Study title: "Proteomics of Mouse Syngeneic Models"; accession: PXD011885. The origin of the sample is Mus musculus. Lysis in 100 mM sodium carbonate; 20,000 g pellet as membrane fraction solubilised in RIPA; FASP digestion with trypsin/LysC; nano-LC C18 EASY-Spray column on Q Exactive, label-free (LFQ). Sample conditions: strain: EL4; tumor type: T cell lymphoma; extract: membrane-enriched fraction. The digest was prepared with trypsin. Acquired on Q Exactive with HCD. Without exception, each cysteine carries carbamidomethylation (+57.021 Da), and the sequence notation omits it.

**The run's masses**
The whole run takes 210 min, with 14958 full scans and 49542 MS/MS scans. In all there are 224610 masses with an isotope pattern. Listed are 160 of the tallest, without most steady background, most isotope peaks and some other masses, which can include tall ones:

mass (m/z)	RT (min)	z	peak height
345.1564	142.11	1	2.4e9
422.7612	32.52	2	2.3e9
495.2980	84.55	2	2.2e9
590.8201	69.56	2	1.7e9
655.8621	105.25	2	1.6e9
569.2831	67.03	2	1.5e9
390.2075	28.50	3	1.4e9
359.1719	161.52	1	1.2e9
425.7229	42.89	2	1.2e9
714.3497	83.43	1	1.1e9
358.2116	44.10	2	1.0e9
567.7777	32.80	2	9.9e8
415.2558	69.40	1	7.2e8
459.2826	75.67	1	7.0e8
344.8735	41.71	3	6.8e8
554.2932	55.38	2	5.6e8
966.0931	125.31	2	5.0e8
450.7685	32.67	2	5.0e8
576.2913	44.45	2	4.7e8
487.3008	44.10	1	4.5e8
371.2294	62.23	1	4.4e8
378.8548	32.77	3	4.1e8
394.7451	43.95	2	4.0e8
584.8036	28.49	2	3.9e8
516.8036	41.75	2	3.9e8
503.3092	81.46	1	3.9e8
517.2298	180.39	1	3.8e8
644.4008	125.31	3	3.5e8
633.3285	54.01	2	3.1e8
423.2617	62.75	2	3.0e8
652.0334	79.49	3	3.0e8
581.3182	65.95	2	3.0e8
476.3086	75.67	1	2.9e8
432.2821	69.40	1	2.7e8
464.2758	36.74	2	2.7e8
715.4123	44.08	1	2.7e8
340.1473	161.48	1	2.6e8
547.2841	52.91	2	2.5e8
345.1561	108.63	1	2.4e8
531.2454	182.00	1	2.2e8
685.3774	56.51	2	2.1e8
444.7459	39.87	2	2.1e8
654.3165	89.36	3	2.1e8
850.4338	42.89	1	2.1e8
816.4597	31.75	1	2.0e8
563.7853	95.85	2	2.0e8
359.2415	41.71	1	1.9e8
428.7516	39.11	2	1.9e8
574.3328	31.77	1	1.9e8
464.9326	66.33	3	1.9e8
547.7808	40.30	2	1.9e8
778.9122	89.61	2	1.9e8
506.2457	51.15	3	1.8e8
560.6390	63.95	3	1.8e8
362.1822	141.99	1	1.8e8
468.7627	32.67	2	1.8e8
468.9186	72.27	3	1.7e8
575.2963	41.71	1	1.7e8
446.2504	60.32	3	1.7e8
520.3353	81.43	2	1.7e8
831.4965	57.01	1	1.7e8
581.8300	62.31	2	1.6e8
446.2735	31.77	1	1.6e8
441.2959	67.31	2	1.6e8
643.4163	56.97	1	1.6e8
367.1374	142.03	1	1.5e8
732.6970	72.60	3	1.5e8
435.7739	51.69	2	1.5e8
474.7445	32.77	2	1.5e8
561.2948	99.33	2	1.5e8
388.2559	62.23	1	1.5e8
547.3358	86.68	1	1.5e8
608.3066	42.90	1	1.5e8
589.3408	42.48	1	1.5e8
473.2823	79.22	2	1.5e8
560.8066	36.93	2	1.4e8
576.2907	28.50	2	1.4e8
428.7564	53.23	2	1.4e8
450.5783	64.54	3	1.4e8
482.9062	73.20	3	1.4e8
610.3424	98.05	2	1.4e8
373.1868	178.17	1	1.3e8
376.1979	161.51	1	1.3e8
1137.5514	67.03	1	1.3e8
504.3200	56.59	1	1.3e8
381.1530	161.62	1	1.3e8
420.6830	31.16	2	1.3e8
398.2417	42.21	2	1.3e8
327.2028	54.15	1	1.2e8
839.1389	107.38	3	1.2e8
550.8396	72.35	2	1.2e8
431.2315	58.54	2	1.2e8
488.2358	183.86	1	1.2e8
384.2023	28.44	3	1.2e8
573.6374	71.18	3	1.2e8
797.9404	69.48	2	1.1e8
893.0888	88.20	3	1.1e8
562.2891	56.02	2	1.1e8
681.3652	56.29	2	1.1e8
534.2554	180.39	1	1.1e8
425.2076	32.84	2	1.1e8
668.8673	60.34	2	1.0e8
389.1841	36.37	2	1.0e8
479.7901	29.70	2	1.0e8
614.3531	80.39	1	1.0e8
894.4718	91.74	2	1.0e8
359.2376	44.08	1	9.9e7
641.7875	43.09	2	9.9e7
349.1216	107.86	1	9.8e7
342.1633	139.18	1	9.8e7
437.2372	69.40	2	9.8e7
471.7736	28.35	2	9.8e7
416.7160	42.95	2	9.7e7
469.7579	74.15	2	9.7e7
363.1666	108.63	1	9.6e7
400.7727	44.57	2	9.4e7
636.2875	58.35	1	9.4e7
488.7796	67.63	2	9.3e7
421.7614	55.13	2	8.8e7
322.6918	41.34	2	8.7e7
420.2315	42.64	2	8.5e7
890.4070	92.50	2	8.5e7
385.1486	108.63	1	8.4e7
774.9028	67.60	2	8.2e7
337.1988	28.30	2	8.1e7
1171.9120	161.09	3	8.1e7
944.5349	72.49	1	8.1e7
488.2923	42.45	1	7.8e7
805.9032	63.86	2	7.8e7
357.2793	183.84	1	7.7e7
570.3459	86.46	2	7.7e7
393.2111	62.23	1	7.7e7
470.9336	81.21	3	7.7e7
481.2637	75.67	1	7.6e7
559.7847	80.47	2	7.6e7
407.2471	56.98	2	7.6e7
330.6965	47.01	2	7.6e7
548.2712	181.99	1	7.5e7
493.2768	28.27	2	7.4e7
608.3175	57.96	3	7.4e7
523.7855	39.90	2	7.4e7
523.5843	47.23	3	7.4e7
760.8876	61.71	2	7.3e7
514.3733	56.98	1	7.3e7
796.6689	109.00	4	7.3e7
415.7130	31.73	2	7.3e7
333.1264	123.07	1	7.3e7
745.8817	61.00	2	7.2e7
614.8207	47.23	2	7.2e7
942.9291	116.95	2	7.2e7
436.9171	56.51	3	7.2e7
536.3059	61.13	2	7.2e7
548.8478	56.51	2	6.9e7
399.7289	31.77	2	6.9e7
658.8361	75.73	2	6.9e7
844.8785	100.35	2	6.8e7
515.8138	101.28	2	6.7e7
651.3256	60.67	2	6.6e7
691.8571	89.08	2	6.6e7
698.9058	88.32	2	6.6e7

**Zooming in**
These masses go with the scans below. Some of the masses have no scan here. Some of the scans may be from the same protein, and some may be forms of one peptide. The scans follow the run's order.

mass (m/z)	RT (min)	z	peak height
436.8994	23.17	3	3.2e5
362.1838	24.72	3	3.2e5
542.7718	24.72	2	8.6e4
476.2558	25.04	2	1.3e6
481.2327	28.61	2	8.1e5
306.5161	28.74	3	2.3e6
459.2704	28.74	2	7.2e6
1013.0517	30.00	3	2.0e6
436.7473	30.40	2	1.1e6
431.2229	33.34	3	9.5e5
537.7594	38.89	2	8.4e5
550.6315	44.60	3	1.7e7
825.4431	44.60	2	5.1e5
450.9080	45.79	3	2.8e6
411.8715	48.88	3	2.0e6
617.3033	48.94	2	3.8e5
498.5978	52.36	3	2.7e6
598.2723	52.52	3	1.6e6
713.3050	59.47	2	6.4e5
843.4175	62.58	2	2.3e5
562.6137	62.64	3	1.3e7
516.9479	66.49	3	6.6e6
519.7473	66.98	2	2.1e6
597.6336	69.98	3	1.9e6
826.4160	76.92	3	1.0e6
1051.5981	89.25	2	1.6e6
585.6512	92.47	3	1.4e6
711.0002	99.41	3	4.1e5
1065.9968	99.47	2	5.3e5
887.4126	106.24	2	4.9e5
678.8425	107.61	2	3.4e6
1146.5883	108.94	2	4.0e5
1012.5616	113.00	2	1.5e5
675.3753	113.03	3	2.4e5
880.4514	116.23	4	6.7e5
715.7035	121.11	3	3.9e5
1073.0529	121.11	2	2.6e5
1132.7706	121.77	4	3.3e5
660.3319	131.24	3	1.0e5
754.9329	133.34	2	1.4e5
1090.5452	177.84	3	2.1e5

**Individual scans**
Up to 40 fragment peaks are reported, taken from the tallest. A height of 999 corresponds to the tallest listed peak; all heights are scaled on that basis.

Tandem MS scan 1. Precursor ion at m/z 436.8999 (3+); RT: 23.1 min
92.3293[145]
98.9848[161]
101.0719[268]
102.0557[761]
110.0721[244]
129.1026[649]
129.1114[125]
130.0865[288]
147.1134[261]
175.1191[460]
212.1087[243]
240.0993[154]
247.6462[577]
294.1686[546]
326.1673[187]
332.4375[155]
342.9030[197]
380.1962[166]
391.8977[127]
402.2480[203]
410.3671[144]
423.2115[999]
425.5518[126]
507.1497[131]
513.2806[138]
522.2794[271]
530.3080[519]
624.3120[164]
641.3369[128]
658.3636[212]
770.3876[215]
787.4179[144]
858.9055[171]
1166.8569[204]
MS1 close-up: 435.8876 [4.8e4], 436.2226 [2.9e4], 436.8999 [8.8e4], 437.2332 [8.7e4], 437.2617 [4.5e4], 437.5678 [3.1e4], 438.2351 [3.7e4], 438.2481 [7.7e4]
Explained peaks:
ion	m/z
y1	175.12
y3	402.25
y4	530.31
y5	658.36
y6	787.42
b2	294.17
b3	423.21
b3++	212.11
b4	522.28
b5++	326.17
y4-NH3	513.28
y5-NH3	641.34
y6-NH3	770.39
a1	129.11
immonium Q	101.07
immonium E	102.06
immonium H	110.07
Possible identities:
  RHEVEQQNIR [99%]
From: Serine/threonine-protein kinase TAO3 (Taok3, Q8BYC6)

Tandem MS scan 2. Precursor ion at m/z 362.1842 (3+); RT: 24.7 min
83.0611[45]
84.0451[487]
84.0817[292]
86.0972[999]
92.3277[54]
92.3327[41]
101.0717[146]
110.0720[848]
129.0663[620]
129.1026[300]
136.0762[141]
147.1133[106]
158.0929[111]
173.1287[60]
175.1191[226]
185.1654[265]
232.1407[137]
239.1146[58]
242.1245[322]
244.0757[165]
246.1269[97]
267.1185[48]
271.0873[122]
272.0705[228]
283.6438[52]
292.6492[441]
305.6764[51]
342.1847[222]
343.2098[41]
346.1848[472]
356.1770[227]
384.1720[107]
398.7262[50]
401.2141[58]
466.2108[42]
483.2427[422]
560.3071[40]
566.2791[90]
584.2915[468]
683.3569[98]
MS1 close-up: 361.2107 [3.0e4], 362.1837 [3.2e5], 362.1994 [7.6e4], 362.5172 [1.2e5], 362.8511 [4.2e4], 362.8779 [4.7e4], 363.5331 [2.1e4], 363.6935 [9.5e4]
Explained peaks:
ion	m/z
y1	175.12
y2	232.14
y3	346.18
y4	483.24
y4++	242.12
y5	584.29
y5++	292.65
y6	683.36
y6++	342.18
y7++	398.73
y1-NH3	158.09
y4-NH3	466.21
y5-H2O	566.28
y5-H2O++	283.64
b2-H2O	271.09
b2-NH3	272.07
b3-H2O	384.17
a1	101.07
parent-H2O+++	356.18
int TH	239.11
immonium Q-NH3	84.05
immonium L/I	86.10
immonium H	110.07
Possible identities:
  QCLVTHNGR [99%]
From: a variant or close relative of H(+)/Cl(-) exchange transporter 3 (Clcn3, P51791)

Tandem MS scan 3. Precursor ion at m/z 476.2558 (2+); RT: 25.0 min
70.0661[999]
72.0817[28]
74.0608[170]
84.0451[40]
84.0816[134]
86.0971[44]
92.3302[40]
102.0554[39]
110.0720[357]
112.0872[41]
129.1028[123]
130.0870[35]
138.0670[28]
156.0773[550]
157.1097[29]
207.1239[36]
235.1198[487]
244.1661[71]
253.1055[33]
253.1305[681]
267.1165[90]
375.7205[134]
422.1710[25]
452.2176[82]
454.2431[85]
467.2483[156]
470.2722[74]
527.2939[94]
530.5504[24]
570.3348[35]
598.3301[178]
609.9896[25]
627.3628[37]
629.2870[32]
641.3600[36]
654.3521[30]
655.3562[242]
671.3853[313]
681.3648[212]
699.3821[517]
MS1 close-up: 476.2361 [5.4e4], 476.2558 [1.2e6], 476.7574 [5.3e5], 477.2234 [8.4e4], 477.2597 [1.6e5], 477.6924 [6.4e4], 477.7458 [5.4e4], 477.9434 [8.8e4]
Explained peaks:
ion	m/z
y1	156.08
y2	253.13
b4	470.27
b5	527.29
b6	598.33
b7	699.38
y1-H2O	138.07
y2-H2O	235.12
b7-H2O	681.36
a6	570.33
a7	671.39
parent-H2O++	467.25
immonium P	70.07
immonium T	74.06
immonium E-H2O	84.05
immonium L/I	86.10
immonium E	102.06
immonium H	110.07
immonium R-NH3	112.09
Possible identities:
  REIAGATPH [99%]
From: MICOS complex subunit Mic60 (Immt, Q8CAQ8)

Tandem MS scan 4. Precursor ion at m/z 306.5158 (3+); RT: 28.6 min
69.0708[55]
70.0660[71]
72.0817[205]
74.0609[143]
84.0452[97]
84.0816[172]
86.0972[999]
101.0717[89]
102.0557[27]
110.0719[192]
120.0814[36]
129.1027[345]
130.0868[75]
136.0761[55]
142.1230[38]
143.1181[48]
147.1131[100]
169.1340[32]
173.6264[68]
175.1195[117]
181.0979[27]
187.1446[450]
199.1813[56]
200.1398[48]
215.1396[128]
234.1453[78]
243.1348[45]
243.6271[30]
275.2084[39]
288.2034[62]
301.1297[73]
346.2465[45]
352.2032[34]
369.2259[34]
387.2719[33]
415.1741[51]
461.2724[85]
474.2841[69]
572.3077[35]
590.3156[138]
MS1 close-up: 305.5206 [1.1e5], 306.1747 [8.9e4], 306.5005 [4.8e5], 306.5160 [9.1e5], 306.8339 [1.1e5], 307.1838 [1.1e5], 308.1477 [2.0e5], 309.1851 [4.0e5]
Explained peaks:
ion	m/z
y1	147.11
y1++	74.06
y2	275.21
y3	346.25
y3++	173.63
y4	461.27
y5	590.32
y6++	352.20
b2	215.14
y1-H2O	129.10
y1-NH3	130.09
y5-H2O	572.31
a2	187.14
int AK	200.14
int IE	243.13
immonium E-H2O	84.05
immonium K-NH3	84.08
immonium L/I	86.10
immonium E	102.06
Possible identities:
  TIIEDAKK [99%]
From: MICOS complex subunit Mic60 (Immt, Q8CAQ8)

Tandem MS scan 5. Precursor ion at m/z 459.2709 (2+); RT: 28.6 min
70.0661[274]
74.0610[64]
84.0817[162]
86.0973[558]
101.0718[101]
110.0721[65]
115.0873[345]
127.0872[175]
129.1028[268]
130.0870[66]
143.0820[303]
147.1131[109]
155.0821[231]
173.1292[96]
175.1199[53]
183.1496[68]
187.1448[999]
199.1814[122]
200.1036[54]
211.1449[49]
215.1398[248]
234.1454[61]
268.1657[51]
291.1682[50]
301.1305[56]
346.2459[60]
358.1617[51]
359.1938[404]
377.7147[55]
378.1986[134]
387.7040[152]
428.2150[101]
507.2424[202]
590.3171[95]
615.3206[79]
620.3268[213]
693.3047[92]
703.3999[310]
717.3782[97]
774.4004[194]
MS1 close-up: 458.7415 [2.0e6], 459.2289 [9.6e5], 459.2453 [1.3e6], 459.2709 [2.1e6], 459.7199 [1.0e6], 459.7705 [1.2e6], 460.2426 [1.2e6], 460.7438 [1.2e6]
The same neutral mass as scan 4, at another charge and at about the same time. The peaks in common include that scan's b2, y1, y3 and y5.
Explained peaks:
ion	m/z
y1	147.11
y3	346.25
y5	590.32
y6	703.40
b2	215.14
y1-H2O	129.10
y1-NH3	130.09
a1	74.06
a2	187.14
int IED	358.16
immonium K-NH3	84.08
immonium L/I	86.10
Possible identities:
  TIIEDAKK [99%]
From: MICOS complex subunit Mic60 (Immt, Q8CAQ8)
Another precursor seems to contribute: AAGPLESSGK (2+, m/z 458.74): b2 143.08, b3 200.10, y3 291.17, y4 378.20, y5 507.24, y6 620.33, y7 717.38, y8 774.40

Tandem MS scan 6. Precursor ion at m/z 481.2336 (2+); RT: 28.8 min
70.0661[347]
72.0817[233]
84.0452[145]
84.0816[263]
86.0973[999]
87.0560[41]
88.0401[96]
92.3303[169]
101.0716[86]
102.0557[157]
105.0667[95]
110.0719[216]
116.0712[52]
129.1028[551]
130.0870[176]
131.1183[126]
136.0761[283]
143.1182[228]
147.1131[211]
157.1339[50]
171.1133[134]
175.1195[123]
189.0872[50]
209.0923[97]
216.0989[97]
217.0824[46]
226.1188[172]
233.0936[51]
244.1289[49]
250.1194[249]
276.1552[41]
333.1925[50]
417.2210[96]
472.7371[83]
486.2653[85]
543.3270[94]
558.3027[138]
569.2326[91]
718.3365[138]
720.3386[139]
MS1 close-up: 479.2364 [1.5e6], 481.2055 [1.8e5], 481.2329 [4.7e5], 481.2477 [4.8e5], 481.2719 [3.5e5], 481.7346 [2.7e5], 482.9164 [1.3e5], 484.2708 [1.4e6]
Explained peaks:
ion	m/z
y1	147.11
y2	333.19
y4	558.30
y5	718.34
b2	244.13
y1-H2O	129.10
y1-NH3	130.09
b2-H2O	226.12
a1	88.04
immonium P	70.07
immonium Q-NH3	84.05
immonium K-NH3	84.08
immonium Q	101.07
Possible identities:
  DKCPQWK [95%]
From: H(+)/Cl(-) exchange transporter 3 (Clcn3, P51791)

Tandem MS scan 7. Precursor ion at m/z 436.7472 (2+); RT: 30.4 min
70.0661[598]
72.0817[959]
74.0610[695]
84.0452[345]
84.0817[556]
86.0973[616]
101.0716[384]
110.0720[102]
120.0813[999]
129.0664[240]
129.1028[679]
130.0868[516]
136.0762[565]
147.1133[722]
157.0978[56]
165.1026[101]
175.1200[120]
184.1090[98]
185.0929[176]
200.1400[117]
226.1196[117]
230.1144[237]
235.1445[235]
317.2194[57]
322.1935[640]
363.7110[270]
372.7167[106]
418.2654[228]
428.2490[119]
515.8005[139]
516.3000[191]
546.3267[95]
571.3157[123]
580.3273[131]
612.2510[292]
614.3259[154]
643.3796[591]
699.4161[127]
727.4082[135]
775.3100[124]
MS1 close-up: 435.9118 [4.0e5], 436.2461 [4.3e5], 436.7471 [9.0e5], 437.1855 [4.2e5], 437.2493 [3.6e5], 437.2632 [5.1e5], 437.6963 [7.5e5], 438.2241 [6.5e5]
Explained peaks:
ion	m/z
y1	147.11
y3	317.22
y4	418.27
y5	546.33
y6	643.38
y6++	322.19
y7++	372.72
b2	129.07
b3	230.11
y1-H2O	129.10
y1-NH3	130.09
y7-NH3	727.41
y7-H2O++	363.71
a2	101.07
int PQ	226.12
immonium P	70.07
immonium T	74.06
immonium Q-NH3	84.05
immonium K-NH3	84.08
immonium L/I	86.10
Possible identities:
  GATPQTGLK [99%]
From: Probable U3 small nucleolar RNA-associated protein 11 (Utp11, Q9CZJ1)

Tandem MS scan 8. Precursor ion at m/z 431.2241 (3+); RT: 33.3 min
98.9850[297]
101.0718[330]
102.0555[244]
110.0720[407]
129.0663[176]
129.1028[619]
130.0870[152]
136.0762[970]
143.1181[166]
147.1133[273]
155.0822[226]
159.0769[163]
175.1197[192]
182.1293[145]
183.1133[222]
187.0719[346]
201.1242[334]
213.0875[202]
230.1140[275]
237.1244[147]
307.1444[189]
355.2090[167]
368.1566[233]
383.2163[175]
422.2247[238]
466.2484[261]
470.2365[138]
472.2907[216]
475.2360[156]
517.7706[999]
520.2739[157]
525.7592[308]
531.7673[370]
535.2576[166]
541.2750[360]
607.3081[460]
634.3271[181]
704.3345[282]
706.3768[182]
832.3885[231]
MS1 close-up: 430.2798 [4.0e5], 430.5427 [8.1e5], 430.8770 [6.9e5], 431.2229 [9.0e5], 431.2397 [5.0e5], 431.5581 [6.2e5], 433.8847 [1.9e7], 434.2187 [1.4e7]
Explained peaks:
ion	m/z
y1	175.12
y3	383.22
y4	520.27
y5	607.31
y6	706.38
y8++	475.24
y9++	525.76
b2	129.07
a2	101.07
immonium H	110.07
Possible identities:
  AGLTDQVSHHAR [99%]
From: Atlastin-2 (Atl2, Q6PA06)
Another precursor seems to contribute: QAGEVTYADAHK (3+, m/z 430.54): y1 147.11, y3 355.21, y4 470.24, y5 541.28, y6 704.33

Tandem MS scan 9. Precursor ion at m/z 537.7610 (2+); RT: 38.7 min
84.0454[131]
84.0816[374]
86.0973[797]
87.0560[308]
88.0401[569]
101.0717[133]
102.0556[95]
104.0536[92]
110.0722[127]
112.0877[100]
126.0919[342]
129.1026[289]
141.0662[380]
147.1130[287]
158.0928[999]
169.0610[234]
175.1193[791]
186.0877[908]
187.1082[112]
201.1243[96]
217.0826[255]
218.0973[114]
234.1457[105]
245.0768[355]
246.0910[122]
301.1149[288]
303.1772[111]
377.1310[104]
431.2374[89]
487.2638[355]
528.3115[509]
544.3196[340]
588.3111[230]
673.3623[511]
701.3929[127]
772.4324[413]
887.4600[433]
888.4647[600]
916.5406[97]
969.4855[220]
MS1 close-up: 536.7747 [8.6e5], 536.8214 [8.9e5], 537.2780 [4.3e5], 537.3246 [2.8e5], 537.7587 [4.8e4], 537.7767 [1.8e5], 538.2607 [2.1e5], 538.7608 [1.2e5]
Explained peaks:
ion	m/z
y1	175.12
y2	303.18
y4	487.26
y5	588.31
y6	701.39
b2	245.08
y1-NH3	158.09
a1	88.04
a2	217.08
immonium E-H2O	84.05
immonium L/I	86.10
immonium Q	101.07
immonium E	102.06
immonium R-NH3	112.09
Possible identities:
  DEELTPSQR [99%]
From: Membrane-bound glycerophospholipid O-acyltransferase 2 (Mboat2, Q8R3I2)

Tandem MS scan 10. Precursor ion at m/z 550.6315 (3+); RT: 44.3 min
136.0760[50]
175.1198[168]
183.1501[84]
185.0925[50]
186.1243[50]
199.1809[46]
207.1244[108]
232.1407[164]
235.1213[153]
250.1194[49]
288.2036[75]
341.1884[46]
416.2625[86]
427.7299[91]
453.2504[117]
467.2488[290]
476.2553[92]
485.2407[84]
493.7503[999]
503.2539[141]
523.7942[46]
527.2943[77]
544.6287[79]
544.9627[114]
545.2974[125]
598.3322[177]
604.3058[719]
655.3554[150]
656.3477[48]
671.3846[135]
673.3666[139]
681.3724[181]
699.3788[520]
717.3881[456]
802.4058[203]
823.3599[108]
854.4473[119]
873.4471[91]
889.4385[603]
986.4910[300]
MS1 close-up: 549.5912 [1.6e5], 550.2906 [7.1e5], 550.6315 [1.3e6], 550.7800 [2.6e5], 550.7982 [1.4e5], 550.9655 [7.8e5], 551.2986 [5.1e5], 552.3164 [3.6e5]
Compared with scan 3, this peptide measures about 698.38 Da heavier. Shared peaks include that scan's b5, b6 and b7. Shifted by that mass: that scan's y1 to 854.45 (y8 here).
Explained peaks:
ion	m/z
y1	175.12
y2	232.14
y5	503.25
y6	604.31
y7	717.39
y8	854.45
y8++	427.73
y9++	476.26
b5	527.29
b6	598.33
b7	699.38
b9++	467.25
b10++	523.79
b4-NH3	453.25
b7-H2O	681.37
b7-H2O++	341.19
a7	671.38
parent-H2O+++	544.63
int PH-CO	207.12
int PH	235.12
parent-H2O+++ M+1	544.96
parent-H2O+++ M+2	545.30
Possible identities:
  REIAGATPHITAAEGR [99%]
From: MICOS complex subunit Mic60 (Immt, Q8CAQ8)

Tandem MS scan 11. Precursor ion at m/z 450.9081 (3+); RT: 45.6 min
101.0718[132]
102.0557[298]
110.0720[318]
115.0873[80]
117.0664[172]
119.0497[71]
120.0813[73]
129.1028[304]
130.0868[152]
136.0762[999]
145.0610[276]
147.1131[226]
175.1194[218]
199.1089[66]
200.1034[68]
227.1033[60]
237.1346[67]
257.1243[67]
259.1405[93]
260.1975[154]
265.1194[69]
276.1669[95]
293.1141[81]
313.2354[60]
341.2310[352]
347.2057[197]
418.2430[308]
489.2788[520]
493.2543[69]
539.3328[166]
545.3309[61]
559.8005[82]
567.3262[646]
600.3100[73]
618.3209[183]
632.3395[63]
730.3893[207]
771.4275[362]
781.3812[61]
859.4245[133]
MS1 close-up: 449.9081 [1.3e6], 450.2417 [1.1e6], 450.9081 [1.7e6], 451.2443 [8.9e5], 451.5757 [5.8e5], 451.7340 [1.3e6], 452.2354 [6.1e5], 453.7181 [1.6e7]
Explained peaks:
ion	m/z
y1	147.11
y2	260.20
y5	545.33
y7	771.43
y12++	632.34
b2	145.06
y1-H2O	129.10
y1-NH3	130.09
y10-NH3++	559.80
a2	117.07
int GAQ	257.12
immonium Q	101.07
immonium E	102.06
immonium H	110.07
Possible identities:
  SGAQVHPEGVELK [99%]
From: Guanine nucleotide-exchange factor SEC12 (Preb, Q9WUQ2)
Another precursor seems to contribute: RLAPEYEAAATR (3+, m/z 449.91): y1 175.12, y2 276.17, b3 341.23, y3 347.21, y4 418.24, y5 489.28, b5 567.33, y6 618.32, b6 730.39, y7 781.38

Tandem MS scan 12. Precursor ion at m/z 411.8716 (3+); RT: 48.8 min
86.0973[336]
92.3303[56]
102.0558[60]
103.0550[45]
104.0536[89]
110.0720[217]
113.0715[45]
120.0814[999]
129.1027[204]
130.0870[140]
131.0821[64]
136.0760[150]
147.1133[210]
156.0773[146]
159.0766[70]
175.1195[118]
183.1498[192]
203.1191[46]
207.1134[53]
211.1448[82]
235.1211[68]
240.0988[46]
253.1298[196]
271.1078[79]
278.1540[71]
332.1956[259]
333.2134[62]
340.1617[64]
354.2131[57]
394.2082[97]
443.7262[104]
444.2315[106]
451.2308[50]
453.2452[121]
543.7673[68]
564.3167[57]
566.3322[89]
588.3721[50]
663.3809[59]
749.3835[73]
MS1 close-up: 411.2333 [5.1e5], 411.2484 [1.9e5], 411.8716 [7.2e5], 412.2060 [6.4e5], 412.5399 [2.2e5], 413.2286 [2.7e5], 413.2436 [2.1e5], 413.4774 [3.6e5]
Explained peaks:
ion	m/z
y1	147.11
y2	278.15
y7	749.38
y8++	443.73
y10++	543.77
y1-H2O	129.10
y1-NH3	130.09
immonium L/I	86.10
immonium E	102.06
immonium M	104.05
immonium H	110.07
immonium F	120.08
y8++ M+1	444.23
Possible identities:
  FAEHGETLAMK [99%]
From: N-alpha-acetyltransferase 15, NatA auxiliary subunit (Naa15, Q80UM3) (or a close relative)

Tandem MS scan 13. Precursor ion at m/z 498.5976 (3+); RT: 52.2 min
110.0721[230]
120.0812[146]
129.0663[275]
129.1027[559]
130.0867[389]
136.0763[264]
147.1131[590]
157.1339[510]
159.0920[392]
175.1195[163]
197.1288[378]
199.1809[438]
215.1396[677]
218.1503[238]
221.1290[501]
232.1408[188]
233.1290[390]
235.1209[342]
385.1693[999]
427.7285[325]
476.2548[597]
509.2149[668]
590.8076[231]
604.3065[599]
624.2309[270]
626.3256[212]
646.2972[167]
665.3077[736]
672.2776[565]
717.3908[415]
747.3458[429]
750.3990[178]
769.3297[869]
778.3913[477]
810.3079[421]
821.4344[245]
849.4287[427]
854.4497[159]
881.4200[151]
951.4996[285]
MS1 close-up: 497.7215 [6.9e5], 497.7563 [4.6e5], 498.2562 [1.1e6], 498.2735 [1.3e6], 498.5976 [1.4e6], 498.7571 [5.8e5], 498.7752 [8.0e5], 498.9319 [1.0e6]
Compared with scan 10, this peptide measures about 156.10 Da lighter. Shared peaks include that scan's y1, y2, y6, y7, y8, y8++ and y9++.
Explained peaks:
ion	m/z
y1	175.12
y2	232.14
y6	604.31
y7	717.39
y8	854.45
y8++	427.73
y9	951.50
y9++	476.25
y12++	590.81
y13++	626.33
a2	215.14
immonium H	110.07
Possible identities:
  EIAGATPHITAAEGR [99%]
From: MICOS complex subunit Mic60 (Immt, Q8CAQ8)

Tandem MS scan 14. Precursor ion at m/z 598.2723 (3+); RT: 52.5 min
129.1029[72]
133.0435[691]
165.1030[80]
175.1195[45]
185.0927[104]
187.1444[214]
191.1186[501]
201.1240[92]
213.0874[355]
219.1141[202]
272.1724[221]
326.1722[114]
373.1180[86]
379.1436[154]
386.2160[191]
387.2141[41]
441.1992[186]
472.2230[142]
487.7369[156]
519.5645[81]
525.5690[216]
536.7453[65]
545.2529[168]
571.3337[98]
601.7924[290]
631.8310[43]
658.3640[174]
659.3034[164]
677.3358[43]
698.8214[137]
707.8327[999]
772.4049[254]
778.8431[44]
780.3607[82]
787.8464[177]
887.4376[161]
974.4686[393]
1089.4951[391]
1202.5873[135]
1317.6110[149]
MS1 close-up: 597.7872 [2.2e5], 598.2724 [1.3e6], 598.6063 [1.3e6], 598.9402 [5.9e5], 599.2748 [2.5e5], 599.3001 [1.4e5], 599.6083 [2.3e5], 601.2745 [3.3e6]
Explained peaks:
ion	m/z
y1	175.12
y2	272.17
y3	386.22
y5	571.33
y6	658.36
y7	772.40
y8	887.44
y9	974.47
y9++	487.74
y10	1089.50
y10++	545.25
y11	1202.59
y11++	601.79
y12	1317.61
y12++	659.30
y13++	707.83
y13+++	472.22
y14++	787.85
y14+++	525.57
b2	219.11
b3	379.14
y13-H2O++	698.82
y14-H2O++	778.84
a2	191.12
int PD-CO	185.09
int PD	213.09
int PDL	326.17
int CPD	373.12
int PDLD	441.20
immonium C(cam)	133.04
Possible identities:
  AFCPDLDSDNSGKNPR [99%]
From: Zinc transporter ZIP6 (Slc39a6, Q8C145)

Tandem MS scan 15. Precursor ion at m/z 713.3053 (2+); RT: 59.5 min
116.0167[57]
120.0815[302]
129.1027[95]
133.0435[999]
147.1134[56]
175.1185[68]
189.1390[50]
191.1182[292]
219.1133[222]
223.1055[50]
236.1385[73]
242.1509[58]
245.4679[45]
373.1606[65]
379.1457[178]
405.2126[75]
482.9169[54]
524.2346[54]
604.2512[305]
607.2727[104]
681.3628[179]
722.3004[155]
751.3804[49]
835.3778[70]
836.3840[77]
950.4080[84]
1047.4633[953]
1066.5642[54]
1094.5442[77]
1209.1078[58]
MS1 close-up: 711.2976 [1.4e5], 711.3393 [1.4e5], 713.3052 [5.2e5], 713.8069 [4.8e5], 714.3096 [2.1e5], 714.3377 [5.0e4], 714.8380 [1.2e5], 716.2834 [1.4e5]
Relative to scan 14, the neutral mass is about 367.20 Da lighter. Recurring here: that scan's b2 and b3. Moved by the same mass: scan 14's y7 to 405.21 (y4 here), y9 to 607.27 (y6 here), y10 to 722.30 (y7 here), y11 to 835.38 (y8 here), y12 to 950.41 (y9 here).
Explained peaks:
ion	m/z
y1	147.11
y4	405.21
y6	607.27
y7	722.30
y8	835.38
y9	950.41
y10	1047.46
y10++	524.23
y11++	604.25
b2	219.11
b3	379.15
y1-H2O	129.10
a2	191.12
immonium F	120.08
immonium C(cam)	133.04
Possible identities:
  AFCPDLDSDNSGK [99%]
From: Zinc transporter ZIP6 (Slc39a6, Q8C145)

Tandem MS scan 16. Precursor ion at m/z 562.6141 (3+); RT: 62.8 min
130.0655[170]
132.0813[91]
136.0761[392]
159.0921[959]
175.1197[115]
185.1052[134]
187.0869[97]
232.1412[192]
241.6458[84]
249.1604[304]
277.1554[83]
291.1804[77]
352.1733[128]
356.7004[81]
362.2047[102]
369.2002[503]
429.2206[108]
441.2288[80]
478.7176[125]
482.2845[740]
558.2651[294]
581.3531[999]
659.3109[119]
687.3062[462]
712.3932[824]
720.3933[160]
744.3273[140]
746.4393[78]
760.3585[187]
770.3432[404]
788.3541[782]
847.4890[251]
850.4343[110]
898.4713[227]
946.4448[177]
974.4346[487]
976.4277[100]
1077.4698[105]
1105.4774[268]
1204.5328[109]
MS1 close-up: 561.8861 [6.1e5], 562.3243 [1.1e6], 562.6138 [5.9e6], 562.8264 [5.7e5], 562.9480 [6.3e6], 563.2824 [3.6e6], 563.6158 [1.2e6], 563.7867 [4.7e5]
Explained peaks:
ion	m/z
y1	175.12
y2	232.14
y3	369.20
y3++	185.11
y4	482.28
y4++	241.65
y5	581.35
y5++	291.18
y6	712.39
y6++	356.70
y7	898.47
b4	429.22
b5	558.27
b6	687.31
b7	788.35
b8	974.43
b9	1105.48
y3-NH3	352.17
y7-NH3++	441.23
b7-H2O	770.34
b8-H2O++	478.72
a6	659.31
a7	760.36
a8	946.44
immonium W	159.09
Possible identities:
  RNSAEETWMVIHGR [99%]
From: Cytochrome b5 type B (Cyb5b, Q9CQX2)

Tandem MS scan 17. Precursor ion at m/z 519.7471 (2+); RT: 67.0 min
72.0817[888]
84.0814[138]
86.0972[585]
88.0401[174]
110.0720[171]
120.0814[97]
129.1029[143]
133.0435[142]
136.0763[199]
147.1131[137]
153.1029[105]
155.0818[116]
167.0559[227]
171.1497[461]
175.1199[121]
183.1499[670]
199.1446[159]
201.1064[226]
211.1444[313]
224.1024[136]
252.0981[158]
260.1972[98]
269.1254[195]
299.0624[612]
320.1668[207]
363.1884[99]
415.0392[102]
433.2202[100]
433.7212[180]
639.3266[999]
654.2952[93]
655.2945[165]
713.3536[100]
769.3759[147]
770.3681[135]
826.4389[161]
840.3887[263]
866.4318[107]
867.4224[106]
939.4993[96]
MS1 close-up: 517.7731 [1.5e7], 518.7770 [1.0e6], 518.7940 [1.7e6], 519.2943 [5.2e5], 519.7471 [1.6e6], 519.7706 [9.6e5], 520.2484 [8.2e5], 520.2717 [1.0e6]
Explained peaks:
ion	m/z
y1	175.12
y5	639.33
y5++	320.17
y6	770.37
y7	867.42
b3	269.13
b3-NH3	252.10
immonium F	120.08
immonium Y	136.08
Possible identities:
  NGPMPYGFR [99%]
From: Rhomboid-related protein 4 (Rhbdd1, Q8BHC7)

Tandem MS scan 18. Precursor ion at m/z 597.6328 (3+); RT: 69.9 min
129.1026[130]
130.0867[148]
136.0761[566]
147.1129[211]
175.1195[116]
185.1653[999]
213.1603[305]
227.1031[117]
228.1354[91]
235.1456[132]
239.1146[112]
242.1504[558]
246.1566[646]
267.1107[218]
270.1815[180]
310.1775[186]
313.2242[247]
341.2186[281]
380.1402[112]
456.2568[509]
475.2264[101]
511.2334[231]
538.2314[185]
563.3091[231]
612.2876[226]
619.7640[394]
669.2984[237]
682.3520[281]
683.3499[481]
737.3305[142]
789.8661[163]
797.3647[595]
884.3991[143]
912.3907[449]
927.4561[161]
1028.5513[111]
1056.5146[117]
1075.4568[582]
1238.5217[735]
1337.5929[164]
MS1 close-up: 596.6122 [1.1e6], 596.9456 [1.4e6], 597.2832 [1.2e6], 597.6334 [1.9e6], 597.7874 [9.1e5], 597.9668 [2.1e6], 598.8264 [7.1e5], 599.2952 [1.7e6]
Explained peaks:
ion	m/z
y1	175.12
y2	246.16
y4	475.23
y5	612.29
y7	797.36
y8	912.39
y9	1075.46
y9++	538.23
y10	1238.52
y10++	619.76
y11	1337.59
y11++	669.30
y14++	789.87
b2	213.16
b3	270.18
b4	341.22
a2	185.17
a4	313.22
int VGA	228.14
int GAI	242.15
immonium Y	136.08
Possible identities:
  LVGAIVYYDGQHNDAR [99%]
From: Glycerol-3-phosphate dehydrogenase, mitochondrial (Gpd2, Q64521)

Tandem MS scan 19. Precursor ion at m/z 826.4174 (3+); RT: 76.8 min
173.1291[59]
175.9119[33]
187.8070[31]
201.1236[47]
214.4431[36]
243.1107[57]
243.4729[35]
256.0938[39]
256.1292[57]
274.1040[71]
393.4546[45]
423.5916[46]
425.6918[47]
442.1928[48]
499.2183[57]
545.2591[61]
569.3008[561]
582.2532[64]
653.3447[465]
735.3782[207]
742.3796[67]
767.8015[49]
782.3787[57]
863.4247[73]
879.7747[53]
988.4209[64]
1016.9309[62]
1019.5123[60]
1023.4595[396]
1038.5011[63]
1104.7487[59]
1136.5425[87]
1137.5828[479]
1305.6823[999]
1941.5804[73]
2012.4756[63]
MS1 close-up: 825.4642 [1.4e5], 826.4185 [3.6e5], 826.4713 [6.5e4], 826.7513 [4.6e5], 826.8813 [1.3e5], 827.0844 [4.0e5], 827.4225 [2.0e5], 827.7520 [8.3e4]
Explained peaks:
ion	m/z
y6	742.38
y10	1137.58
y10++	569.30
y12	1305.68
y12++	653.34
y22+++	735.38
b3	274.10
b5	442.19
b3-H2O	256.09
b7-H2O	582.25
int LS-CO	173.13
int LS	201.12
int PAS	256.13
int PASAGD	499.22
Possible identities:
  GDTPASAGDTLSVPAPAVQHEDTIK [60%]
From: a variant or close relative of MICOS complex subunit Mic60 (Immt, Q8CAQ8), if the peptide is right

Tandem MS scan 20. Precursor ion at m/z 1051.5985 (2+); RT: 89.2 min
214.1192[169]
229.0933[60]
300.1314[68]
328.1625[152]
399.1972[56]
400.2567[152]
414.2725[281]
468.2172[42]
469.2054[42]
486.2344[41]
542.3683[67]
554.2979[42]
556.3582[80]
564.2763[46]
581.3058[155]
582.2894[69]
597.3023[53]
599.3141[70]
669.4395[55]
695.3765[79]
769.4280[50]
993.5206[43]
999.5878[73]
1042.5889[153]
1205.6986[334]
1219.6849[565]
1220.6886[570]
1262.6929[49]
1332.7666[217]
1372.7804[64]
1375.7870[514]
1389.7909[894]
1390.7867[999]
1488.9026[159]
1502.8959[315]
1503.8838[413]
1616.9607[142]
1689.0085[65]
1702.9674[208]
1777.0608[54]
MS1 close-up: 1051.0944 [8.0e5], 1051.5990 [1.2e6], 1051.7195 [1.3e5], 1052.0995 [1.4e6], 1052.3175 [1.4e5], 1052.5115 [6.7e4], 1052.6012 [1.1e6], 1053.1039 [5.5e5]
Explained peaks: -
Possible identities: unassigned

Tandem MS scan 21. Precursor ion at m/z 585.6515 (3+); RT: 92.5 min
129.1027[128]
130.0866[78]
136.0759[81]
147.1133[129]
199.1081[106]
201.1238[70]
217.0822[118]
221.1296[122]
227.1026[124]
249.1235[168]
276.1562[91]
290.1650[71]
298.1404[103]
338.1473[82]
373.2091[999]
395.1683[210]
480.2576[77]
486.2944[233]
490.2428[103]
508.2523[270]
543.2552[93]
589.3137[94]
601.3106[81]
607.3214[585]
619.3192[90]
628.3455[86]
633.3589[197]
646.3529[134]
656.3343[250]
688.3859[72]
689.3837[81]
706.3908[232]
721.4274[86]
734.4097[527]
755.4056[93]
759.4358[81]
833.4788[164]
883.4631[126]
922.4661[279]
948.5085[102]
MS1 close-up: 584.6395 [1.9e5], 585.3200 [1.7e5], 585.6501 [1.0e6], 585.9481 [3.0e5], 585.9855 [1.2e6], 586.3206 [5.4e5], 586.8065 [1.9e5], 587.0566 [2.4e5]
Explained peaks:
ion	m/z
y1	147.11
y2	276.16
y3	373.21
y4	486.29
y5	633.36
y6	734.41
y7	833.48
y8	948.51
b3	338.15
b4	395.17
b5	508.25
b6	607.32
b7	706.39
b9	922.47
y1-H2O	129.10
y1-NH3	130.09
b5-H2O	490.24
b6-H2O	589.31
b7-H2O	688.39
a5	480.26
int PE-CO	199.11
int VT	201.12
int TD	217.08
int TF-CO	221.13
int PE	227.10
int TF	249.12
Possible identities:
  EAHGIVVTDVTFLPEK [99%]
From: Guanine nucleotide-exchange factor SEC12 (Preb, Q9WUQ2)

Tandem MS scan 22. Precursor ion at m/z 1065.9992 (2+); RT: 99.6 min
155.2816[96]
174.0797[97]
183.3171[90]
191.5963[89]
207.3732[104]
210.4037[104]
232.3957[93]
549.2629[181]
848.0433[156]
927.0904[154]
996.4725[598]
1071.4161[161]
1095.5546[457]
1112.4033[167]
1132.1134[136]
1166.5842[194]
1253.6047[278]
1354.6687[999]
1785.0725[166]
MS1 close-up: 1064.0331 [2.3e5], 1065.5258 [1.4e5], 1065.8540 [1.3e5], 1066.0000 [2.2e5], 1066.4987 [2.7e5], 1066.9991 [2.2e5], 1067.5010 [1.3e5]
Explained peaks:
ion	m/z
y5	549.26
y9	996.47
y10	1095.55
y11	1166.58
y12	1253.60
y13	1354.67
Possible identities:
  ESASSSEVTSAVYNAVSEGTR [90%]
From: Zinc transporter ZIP6 (Slc39a6, Q8C145)

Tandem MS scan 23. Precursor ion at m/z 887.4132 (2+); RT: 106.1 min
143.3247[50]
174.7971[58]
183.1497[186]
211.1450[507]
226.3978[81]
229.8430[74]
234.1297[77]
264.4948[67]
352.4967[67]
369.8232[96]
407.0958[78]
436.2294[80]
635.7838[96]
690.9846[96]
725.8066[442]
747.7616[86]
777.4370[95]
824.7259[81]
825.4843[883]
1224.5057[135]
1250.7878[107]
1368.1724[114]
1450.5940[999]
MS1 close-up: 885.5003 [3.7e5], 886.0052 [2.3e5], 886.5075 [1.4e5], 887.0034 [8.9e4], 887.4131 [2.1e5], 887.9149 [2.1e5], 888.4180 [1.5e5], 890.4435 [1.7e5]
Explained peaks:
ion	m/z
y9	1224.51
y11	1450.59
y11++	725.81
b2	211.15
a2	183.15
Possible identities:
  IPIPEEEYSCFSFR [60%]
From: Natural resistance-associated macrophage protein 2 (Slc11a2, P49282), if the peptide is right

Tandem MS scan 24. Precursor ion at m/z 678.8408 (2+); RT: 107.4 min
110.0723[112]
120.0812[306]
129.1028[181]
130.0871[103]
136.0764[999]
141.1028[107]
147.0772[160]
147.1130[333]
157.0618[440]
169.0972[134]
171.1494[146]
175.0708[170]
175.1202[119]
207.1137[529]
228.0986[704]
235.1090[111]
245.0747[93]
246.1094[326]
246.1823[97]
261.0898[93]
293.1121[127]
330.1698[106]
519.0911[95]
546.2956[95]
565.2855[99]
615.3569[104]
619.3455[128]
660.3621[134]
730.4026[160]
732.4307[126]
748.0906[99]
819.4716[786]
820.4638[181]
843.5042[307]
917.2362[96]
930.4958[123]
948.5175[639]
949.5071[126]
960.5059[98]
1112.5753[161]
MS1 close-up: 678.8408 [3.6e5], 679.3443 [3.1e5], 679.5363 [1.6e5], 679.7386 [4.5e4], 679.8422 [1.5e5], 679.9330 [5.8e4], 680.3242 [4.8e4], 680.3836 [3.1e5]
Explained peaks:
ion	m/z
y1	147.11
y2	246.18
y5	619.35
y6	732.43
y7	819.47
y8	948.52
b2	175.07
b3	246.11
y1-H2O	129.10
y1-NH3	130.09
y8-H2O	930.50
b2-H2O	157.06
b3-H2O	228.10
a2	147.08
int AY-CO	207.11
int AY	235.11
int ME	261.09
int YE	293.11
immonium Y	136.08
Possible identities:
  SSAYESLMEIVK [99%]
From: Importin subunit beta-1 (Kpnb1, P70168)

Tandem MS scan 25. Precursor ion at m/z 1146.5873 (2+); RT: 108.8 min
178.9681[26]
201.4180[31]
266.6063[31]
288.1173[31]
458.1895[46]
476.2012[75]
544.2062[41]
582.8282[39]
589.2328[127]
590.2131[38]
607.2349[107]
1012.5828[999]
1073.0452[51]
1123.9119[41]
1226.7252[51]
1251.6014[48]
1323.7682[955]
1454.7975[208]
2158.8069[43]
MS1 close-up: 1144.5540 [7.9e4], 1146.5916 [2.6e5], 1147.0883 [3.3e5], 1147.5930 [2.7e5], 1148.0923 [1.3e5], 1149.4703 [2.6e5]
Explained peaks:
ion	m/z
y10	1012.58
y12	1226.73
y13	1323.77
y14	1454.80
int SAE	288.12
Possible identities:
  SM[+15.9949]KTSSAEMPTIPLGSAVEAIR [55%]
From: MICOS complex subunit Mic60 (Immt, Q8CAQ8), if the peptide is right

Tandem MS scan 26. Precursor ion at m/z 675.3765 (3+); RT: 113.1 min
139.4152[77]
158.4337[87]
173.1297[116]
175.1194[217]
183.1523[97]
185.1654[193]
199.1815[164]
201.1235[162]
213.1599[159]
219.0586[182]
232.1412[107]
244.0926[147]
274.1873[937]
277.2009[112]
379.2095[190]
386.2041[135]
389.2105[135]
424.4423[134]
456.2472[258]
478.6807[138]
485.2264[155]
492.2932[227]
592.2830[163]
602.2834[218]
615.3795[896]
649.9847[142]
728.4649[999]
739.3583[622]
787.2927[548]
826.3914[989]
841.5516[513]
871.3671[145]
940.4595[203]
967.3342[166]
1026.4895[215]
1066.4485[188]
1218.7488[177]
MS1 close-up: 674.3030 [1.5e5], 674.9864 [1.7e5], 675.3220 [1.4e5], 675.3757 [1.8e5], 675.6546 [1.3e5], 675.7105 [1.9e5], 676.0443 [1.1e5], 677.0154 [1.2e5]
Explained peaks:
ion	m/z
y1	175.12
y2	274.19
y3	389.21
y5	615.38
y6	728.46
y7	841.55
b2	213.16
b4	456.25
a2	185.17
int QD	244.09
Possible identities:
  VIQDIQDENQLLLIDVR [99%]
From: Syntaxin-11 (Stx11, Q3U5V8)
Another precursor seems to contribute: SGDDGAHFPLSLSSCLFGR (3+, m/z 674.99): y2 232.14, y3 379.21, y4 492.29, y6 739.36, y7 826.39

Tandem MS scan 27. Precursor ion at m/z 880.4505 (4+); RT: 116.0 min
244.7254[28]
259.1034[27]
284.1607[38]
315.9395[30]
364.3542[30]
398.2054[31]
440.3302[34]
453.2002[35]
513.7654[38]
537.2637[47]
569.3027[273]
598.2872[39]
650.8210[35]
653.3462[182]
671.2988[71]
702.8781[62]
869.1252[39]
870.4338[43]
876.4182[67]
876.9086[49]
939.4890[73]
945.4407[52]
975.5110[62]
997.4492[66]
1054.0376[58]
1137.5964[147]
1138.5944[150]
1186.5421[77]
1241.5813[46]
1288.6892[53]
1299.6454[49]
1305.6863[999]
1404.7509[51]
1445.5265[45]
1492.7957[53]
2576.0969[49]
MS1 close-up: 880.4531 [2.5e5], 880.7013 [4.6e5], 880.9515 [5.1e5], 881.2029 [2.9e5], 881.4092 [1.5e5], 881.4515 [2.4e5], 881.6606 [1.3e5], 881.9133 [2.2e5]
Explained peaks:
ion	m/z
y7	870.43
y10	1137.60
y10++	569.30
y12	1305.69
y12++	653.35
y13	1404.75
y13++	702.88
y18++	939.49
y21++	1054.04
b8	671.30
b14	1186.54
int SVP	284.16
int PASAA	398.21
y10 M+1	1138.59
Possible identities:
  GDTPASAASTGAAQIISAAGDTLSVPAPAVQHEDTIK [60%]
From: MICOS complex subunit Mic60 (Immt, Q8CAQ8), if the peptide is right

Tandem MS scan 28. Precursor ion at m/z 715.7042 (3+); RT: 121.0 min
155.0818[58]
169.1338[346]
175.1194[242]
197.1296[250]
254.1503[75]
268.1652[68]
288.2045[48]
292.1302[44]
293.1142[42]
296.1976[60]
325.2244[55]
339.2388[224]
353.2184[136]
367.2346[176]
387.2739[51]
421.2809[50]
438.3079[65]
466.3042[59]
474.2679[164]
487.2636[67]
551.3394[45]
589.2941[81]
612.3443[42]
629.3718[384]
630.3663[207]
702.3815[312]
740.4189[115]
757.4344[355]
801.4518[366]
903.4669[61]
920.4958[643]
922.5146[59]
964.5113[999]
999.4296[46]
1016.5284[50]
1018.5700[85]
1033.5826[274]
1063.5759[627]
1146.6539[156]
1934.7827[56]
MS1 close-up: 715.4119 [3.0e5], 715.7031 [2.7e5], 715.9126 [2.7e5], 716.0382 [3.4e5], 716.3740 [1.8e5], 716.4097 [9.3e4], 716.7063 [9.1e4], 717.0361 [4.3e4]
Explained peaks:
ion	m/z
y1	175.12
y2	288.20
y3	387.27
y5	629.37
y6	757.43
y7	920.50
y8	1033.58
y9	1146.65
y10++	630.37
b8	999.43
y5-NH3	612.34
y6-NH3	740.42
y7-NH3	903.47
Possible identities:
  VDYEYSELLLYQNQVLR [99%]
From: N-alpha-acetyltransferase 15, NatA auxiliary subunit (Naa15, Q80UM3)
Another precursor seems to contribute: LGPVVYVLDLADR (2+, m/z 715.41): b3 268.17, b4 367.23, b5 466.30, y4 474.27, y5 589.29, y6 702.38, y7 801.45, y8 964.51, y9 1063.58

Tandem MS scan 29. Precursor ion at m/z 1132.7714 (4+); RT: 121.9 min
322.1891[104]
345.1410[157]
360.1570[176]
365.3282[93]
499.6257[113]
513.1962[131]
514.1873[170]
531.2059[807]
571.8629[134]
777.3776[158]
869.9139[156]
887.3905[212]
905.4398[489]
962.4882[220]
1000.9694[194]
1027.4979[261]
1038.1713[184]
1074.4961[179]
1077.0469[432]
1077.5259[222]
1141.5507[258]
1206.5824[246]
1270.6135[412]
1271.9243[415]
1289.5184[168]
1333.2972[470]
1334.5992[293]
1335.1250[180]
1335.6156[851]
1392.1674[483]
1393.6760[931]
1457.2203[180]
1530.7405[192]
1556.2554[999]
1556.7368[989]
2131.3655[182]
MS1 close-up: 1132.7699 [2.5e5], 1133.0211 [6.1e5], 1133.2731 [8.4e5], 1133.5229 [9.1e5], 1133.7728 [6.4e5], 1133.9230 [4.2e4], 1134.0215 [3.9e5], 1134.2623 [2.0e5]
Explained peaks:
ion	m/z
y6	777.38
y11	1393.68
y12	1530.74
y14++	869.91
y15++	905.44
y17++	1027.50
y18++	1077.05
y19++	1141.55
y21++	1270.61
y22++	1335.13
y26++	1556.26
y32+++	1271.92
y34+++	1333.30
b5	531.21
b12	1289.52
b5-H2O	513.20
b5-NH3	514.19
int IAH	322.19
int SQE	345.14
int PFD	360.16
Possible identities:
  ADSQEPSPFDSQQPTMLEEEEVMIAHAHPQEVYNEYVPR [90%]
From: Zinc transporter ZIP6 (Slc39a6, Q8C145)

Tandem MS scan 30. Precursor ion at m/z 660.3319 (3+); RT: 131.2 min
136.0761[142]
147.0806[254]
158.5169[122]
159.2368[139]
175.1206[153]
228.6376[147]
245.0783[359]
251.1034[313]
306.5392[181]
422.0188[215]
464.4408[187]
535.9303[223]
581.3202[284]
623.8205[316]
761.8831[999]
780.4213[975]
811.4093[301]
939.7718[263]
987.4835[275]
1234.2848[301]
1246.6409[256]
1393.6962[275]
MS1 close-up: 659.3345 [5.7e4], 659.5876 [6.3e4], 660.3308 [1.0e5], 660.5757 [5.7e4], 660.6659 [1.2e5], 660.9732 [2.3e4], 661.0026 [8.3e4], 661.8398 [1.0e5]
Explained peaks:
ion	m/z
y1	175.12
y6	780.42
y10	1246.64
y10++	623.82
y12++	761.88
y13++	811.41
b2	245.08
immonium Y	136.08
Possible identities:
  EDIVFETDHILESLYR [90%]
From: Syntaxin-11 (Stx11, Q3U5V8)

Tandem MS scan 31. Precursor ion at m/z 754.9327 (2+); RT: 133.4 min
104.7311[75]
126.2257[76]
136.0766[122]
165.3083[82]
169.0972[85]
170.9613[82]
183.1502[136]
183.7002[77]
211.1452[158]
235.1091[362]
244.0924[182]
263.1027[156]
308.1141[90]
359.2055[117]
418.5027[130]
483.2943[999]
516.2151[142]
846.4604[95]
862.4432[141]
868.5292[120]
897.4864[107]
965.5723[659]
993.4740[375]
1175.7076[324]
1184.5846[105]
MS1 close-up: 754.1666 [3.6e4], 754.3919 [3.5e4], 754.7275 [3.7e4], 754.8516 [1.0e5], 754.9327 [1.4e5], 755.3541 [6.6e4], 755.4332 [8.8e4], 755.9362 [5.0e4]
Explained peaks:
ion	m/z
y8	868.53
y9	965.57
y9++	483.29
y11	1175.71
b2	263.10
a2	235.11
int AP	169.10
int PL-CO	183.15
int PL	211.15
Possible identities:
  DFAPLPPEVLAALR [90%]
From: Origin recognition complex subunit 1 (Orc1, Q9Z1N2)

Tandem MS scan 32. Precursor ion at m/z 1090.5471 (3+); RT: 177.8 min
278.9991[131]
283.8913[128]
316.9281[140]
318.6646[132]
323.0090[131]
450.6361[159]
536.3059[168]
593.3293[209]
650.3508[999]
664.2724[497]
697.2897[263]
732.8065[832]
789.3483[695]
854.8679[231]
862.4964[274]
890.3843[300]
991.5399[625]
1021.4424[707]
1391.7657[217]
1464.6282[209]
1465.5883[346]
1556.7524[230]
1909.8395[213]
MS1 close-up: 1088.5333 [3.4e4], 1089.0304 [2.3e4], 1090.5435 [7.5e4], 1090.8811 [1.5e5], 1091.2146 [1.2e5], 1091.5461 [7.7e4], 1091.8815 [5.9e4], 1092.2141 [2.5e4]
Explained peaks:
ion	m/z
y4	536.31
y5	593.33
y6	650.35
y8	862.50
y9	991.54
y13	1391.77
b6	664.27
b11	1021.44
b15	1464.63
Possible identities:
  M[+15.9949]FQST[-18.0106]AGSGGVQEDALMAVSTLVEVLGGEFLK [15%]
  M[+15.9949]FQS[-18.0106]TAGSGGVQEDALMAVSTLVEVLGGEFLK [10%]
  M[+15.9949]FQSTAGS[-18.0106]GGVQEDALMAVSTLVEVLGGEFLK [10%]
Localization is not certain.
From: Importin subunit beta-1 (Kpnb1, P70168), if the peptide is right

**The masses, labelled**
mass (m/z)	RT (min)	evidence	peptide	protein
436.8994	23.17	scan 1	RHEVEQQNIR	Taok3
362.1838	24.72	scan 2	QCLVTHNGR	a variant or close relative of Clcn3
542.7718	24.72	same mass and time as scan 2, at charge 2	QCLVTHNGR	a variant or close relative of Clcn3
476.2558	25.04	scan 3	REIAGATPH	Immt
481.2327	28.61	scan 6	DKCPQWK	Clcn3
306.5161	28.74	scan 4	TIIEDAKK	Immt
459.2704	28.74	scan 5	TIIEDAKK	Immt
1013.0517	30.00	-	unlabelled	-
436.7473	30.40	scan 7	GATPQTGLK	Utp11
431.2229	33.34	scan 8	AGLTDQVSHHAR	Atl2
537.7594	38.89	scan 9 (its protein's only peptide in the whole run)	DEELTPSQR	Mboat2 (rests on one peptide)
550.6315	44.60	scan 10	REIAGATPHITAAEGR	Immt
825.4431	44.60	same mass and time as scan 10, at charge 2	REIAGATPHITAAEGR	Immt
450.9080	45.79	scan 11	SGAQVHPEGVELK	Preb
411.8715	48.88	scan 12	FAEHGETLAMK	Naa15 (or a close relative)
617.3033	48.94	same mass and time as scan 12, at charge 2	FAEHGETLAMK	Naa15 (or a close relative)
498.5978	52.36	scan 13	EIAGATPHITAAEGR	Immt
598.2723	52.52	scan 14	AFCPDLDSDNSGKNPR	Slc39a6
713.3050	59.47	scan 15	AFCPDLDSDNSGK	Slc39a6
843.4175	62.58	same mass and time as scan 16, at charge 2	RNSAEETWMVIHGR	Cyb5b
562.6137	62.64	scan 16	RNSAEETWMVIHGR	Cyb5b
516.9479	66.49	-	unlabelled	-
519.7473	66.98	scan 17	NGPMPYGFR	Rhbdd1
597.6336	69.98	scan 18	LVGAIVYYDGQHNDAR	Gpd2
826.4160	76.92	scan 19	GDTPASAGDTLSVPAPAVQHEDTIK (uncertain)	a variant or close relative of Immt, if the peptide is right
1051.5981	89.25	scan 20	unlabelled	-
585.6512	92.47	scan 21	EAHGIVVTDVTFLPEK	Preb
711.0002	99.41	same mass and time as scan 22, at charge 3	ESASSSEVTSAVYNAVSEGTR	Slc39a6
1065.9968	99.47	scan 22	ESASSSEVTSAVYNAVSEGTR	Slc39a6
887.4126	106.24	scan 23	IPIPEEEYSCFSFR (uncertain)	Slc11a2, if the peptide is right
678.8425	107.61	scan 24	SSAYESLMEIVK	Kpnb1
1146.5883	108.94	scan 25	SM[+15.9949]KTSSAEMPTIPLGSAVEAIR (uncertain)	Immt, if the peptide is right
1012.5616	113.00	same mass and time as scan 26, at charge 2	VIQDIQDENQLLLIDVR	Stx11
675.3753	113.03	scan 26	VIQDIQDENQLLLIDVR	Stx11
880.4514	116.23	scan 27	GDTPASAASTGAAQIISAAGDTLSVPAPAVQHEDTIK (uncertain)	Immt, if the peptide is right
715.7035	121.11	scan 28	VDYEYSELLLYQNQVLR	Naa15
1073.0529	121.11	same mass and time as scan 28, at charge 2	VDYEYSELLLYQNQVLR	Naa15
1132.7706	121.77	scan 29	ADSQEPSPFDSQQPTMLEEEEVMIAHAHPQEVYNEYVPR	Slc39a6
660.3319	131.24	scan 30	EDIVFETDHILESLYR	Stx11
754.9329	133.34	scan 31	DFAPLPPEVLAALR	Orc1
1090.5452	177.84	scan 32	M[+15.9949]FQST[-18.0106]AGSGGVQEDALMAVSTLVEVLGGEFLK (only a guess)	Kpnb1, if the peptide is right

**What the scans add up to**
- Scans 2 and 6: 2 peptides of H(+)/Cl(-) exchange transporter 3 (Clcn3, P51791) or of its close relatives.
- Scans 3, 4, 5, 10 and 13: 4 peptides of MICOS complex subunit Mic60 (Immt, Q8CAQ8). These scans cover residues 306-329 of its 757 residues. Scans 19, 25 and 27 may belong here too.
- Scans 11 and 21: 2 peptides of Guanine nucleotide-exchange factor SEC12 (Preb, Q9WUQ2). These scans cover residues 128-140 and 340-355 of its 417 residues.
- Scans 12 and 28: 2 peptides of N-alpha-acetyltransferase 15, NatA auxiliary subunit (Naa15, Q80UM3). These scans cover residues 42-52 and 185-201 of its 865 residues. 1 of the peptides could also come from a close relative.
- Scans 14, 15, 22 and 29: 4 peptides of Zinc transporter ZIP6 (Slc39a6, Q8C145). These scans cover residues 151-166, 187-207 and 506-544 of its 765 residues.
- Scans 26 and 30: 2 peptides of Syntaxin-11 (Stx11, Q3U5V8). These scans cover residues 31-63 of its 287 residues.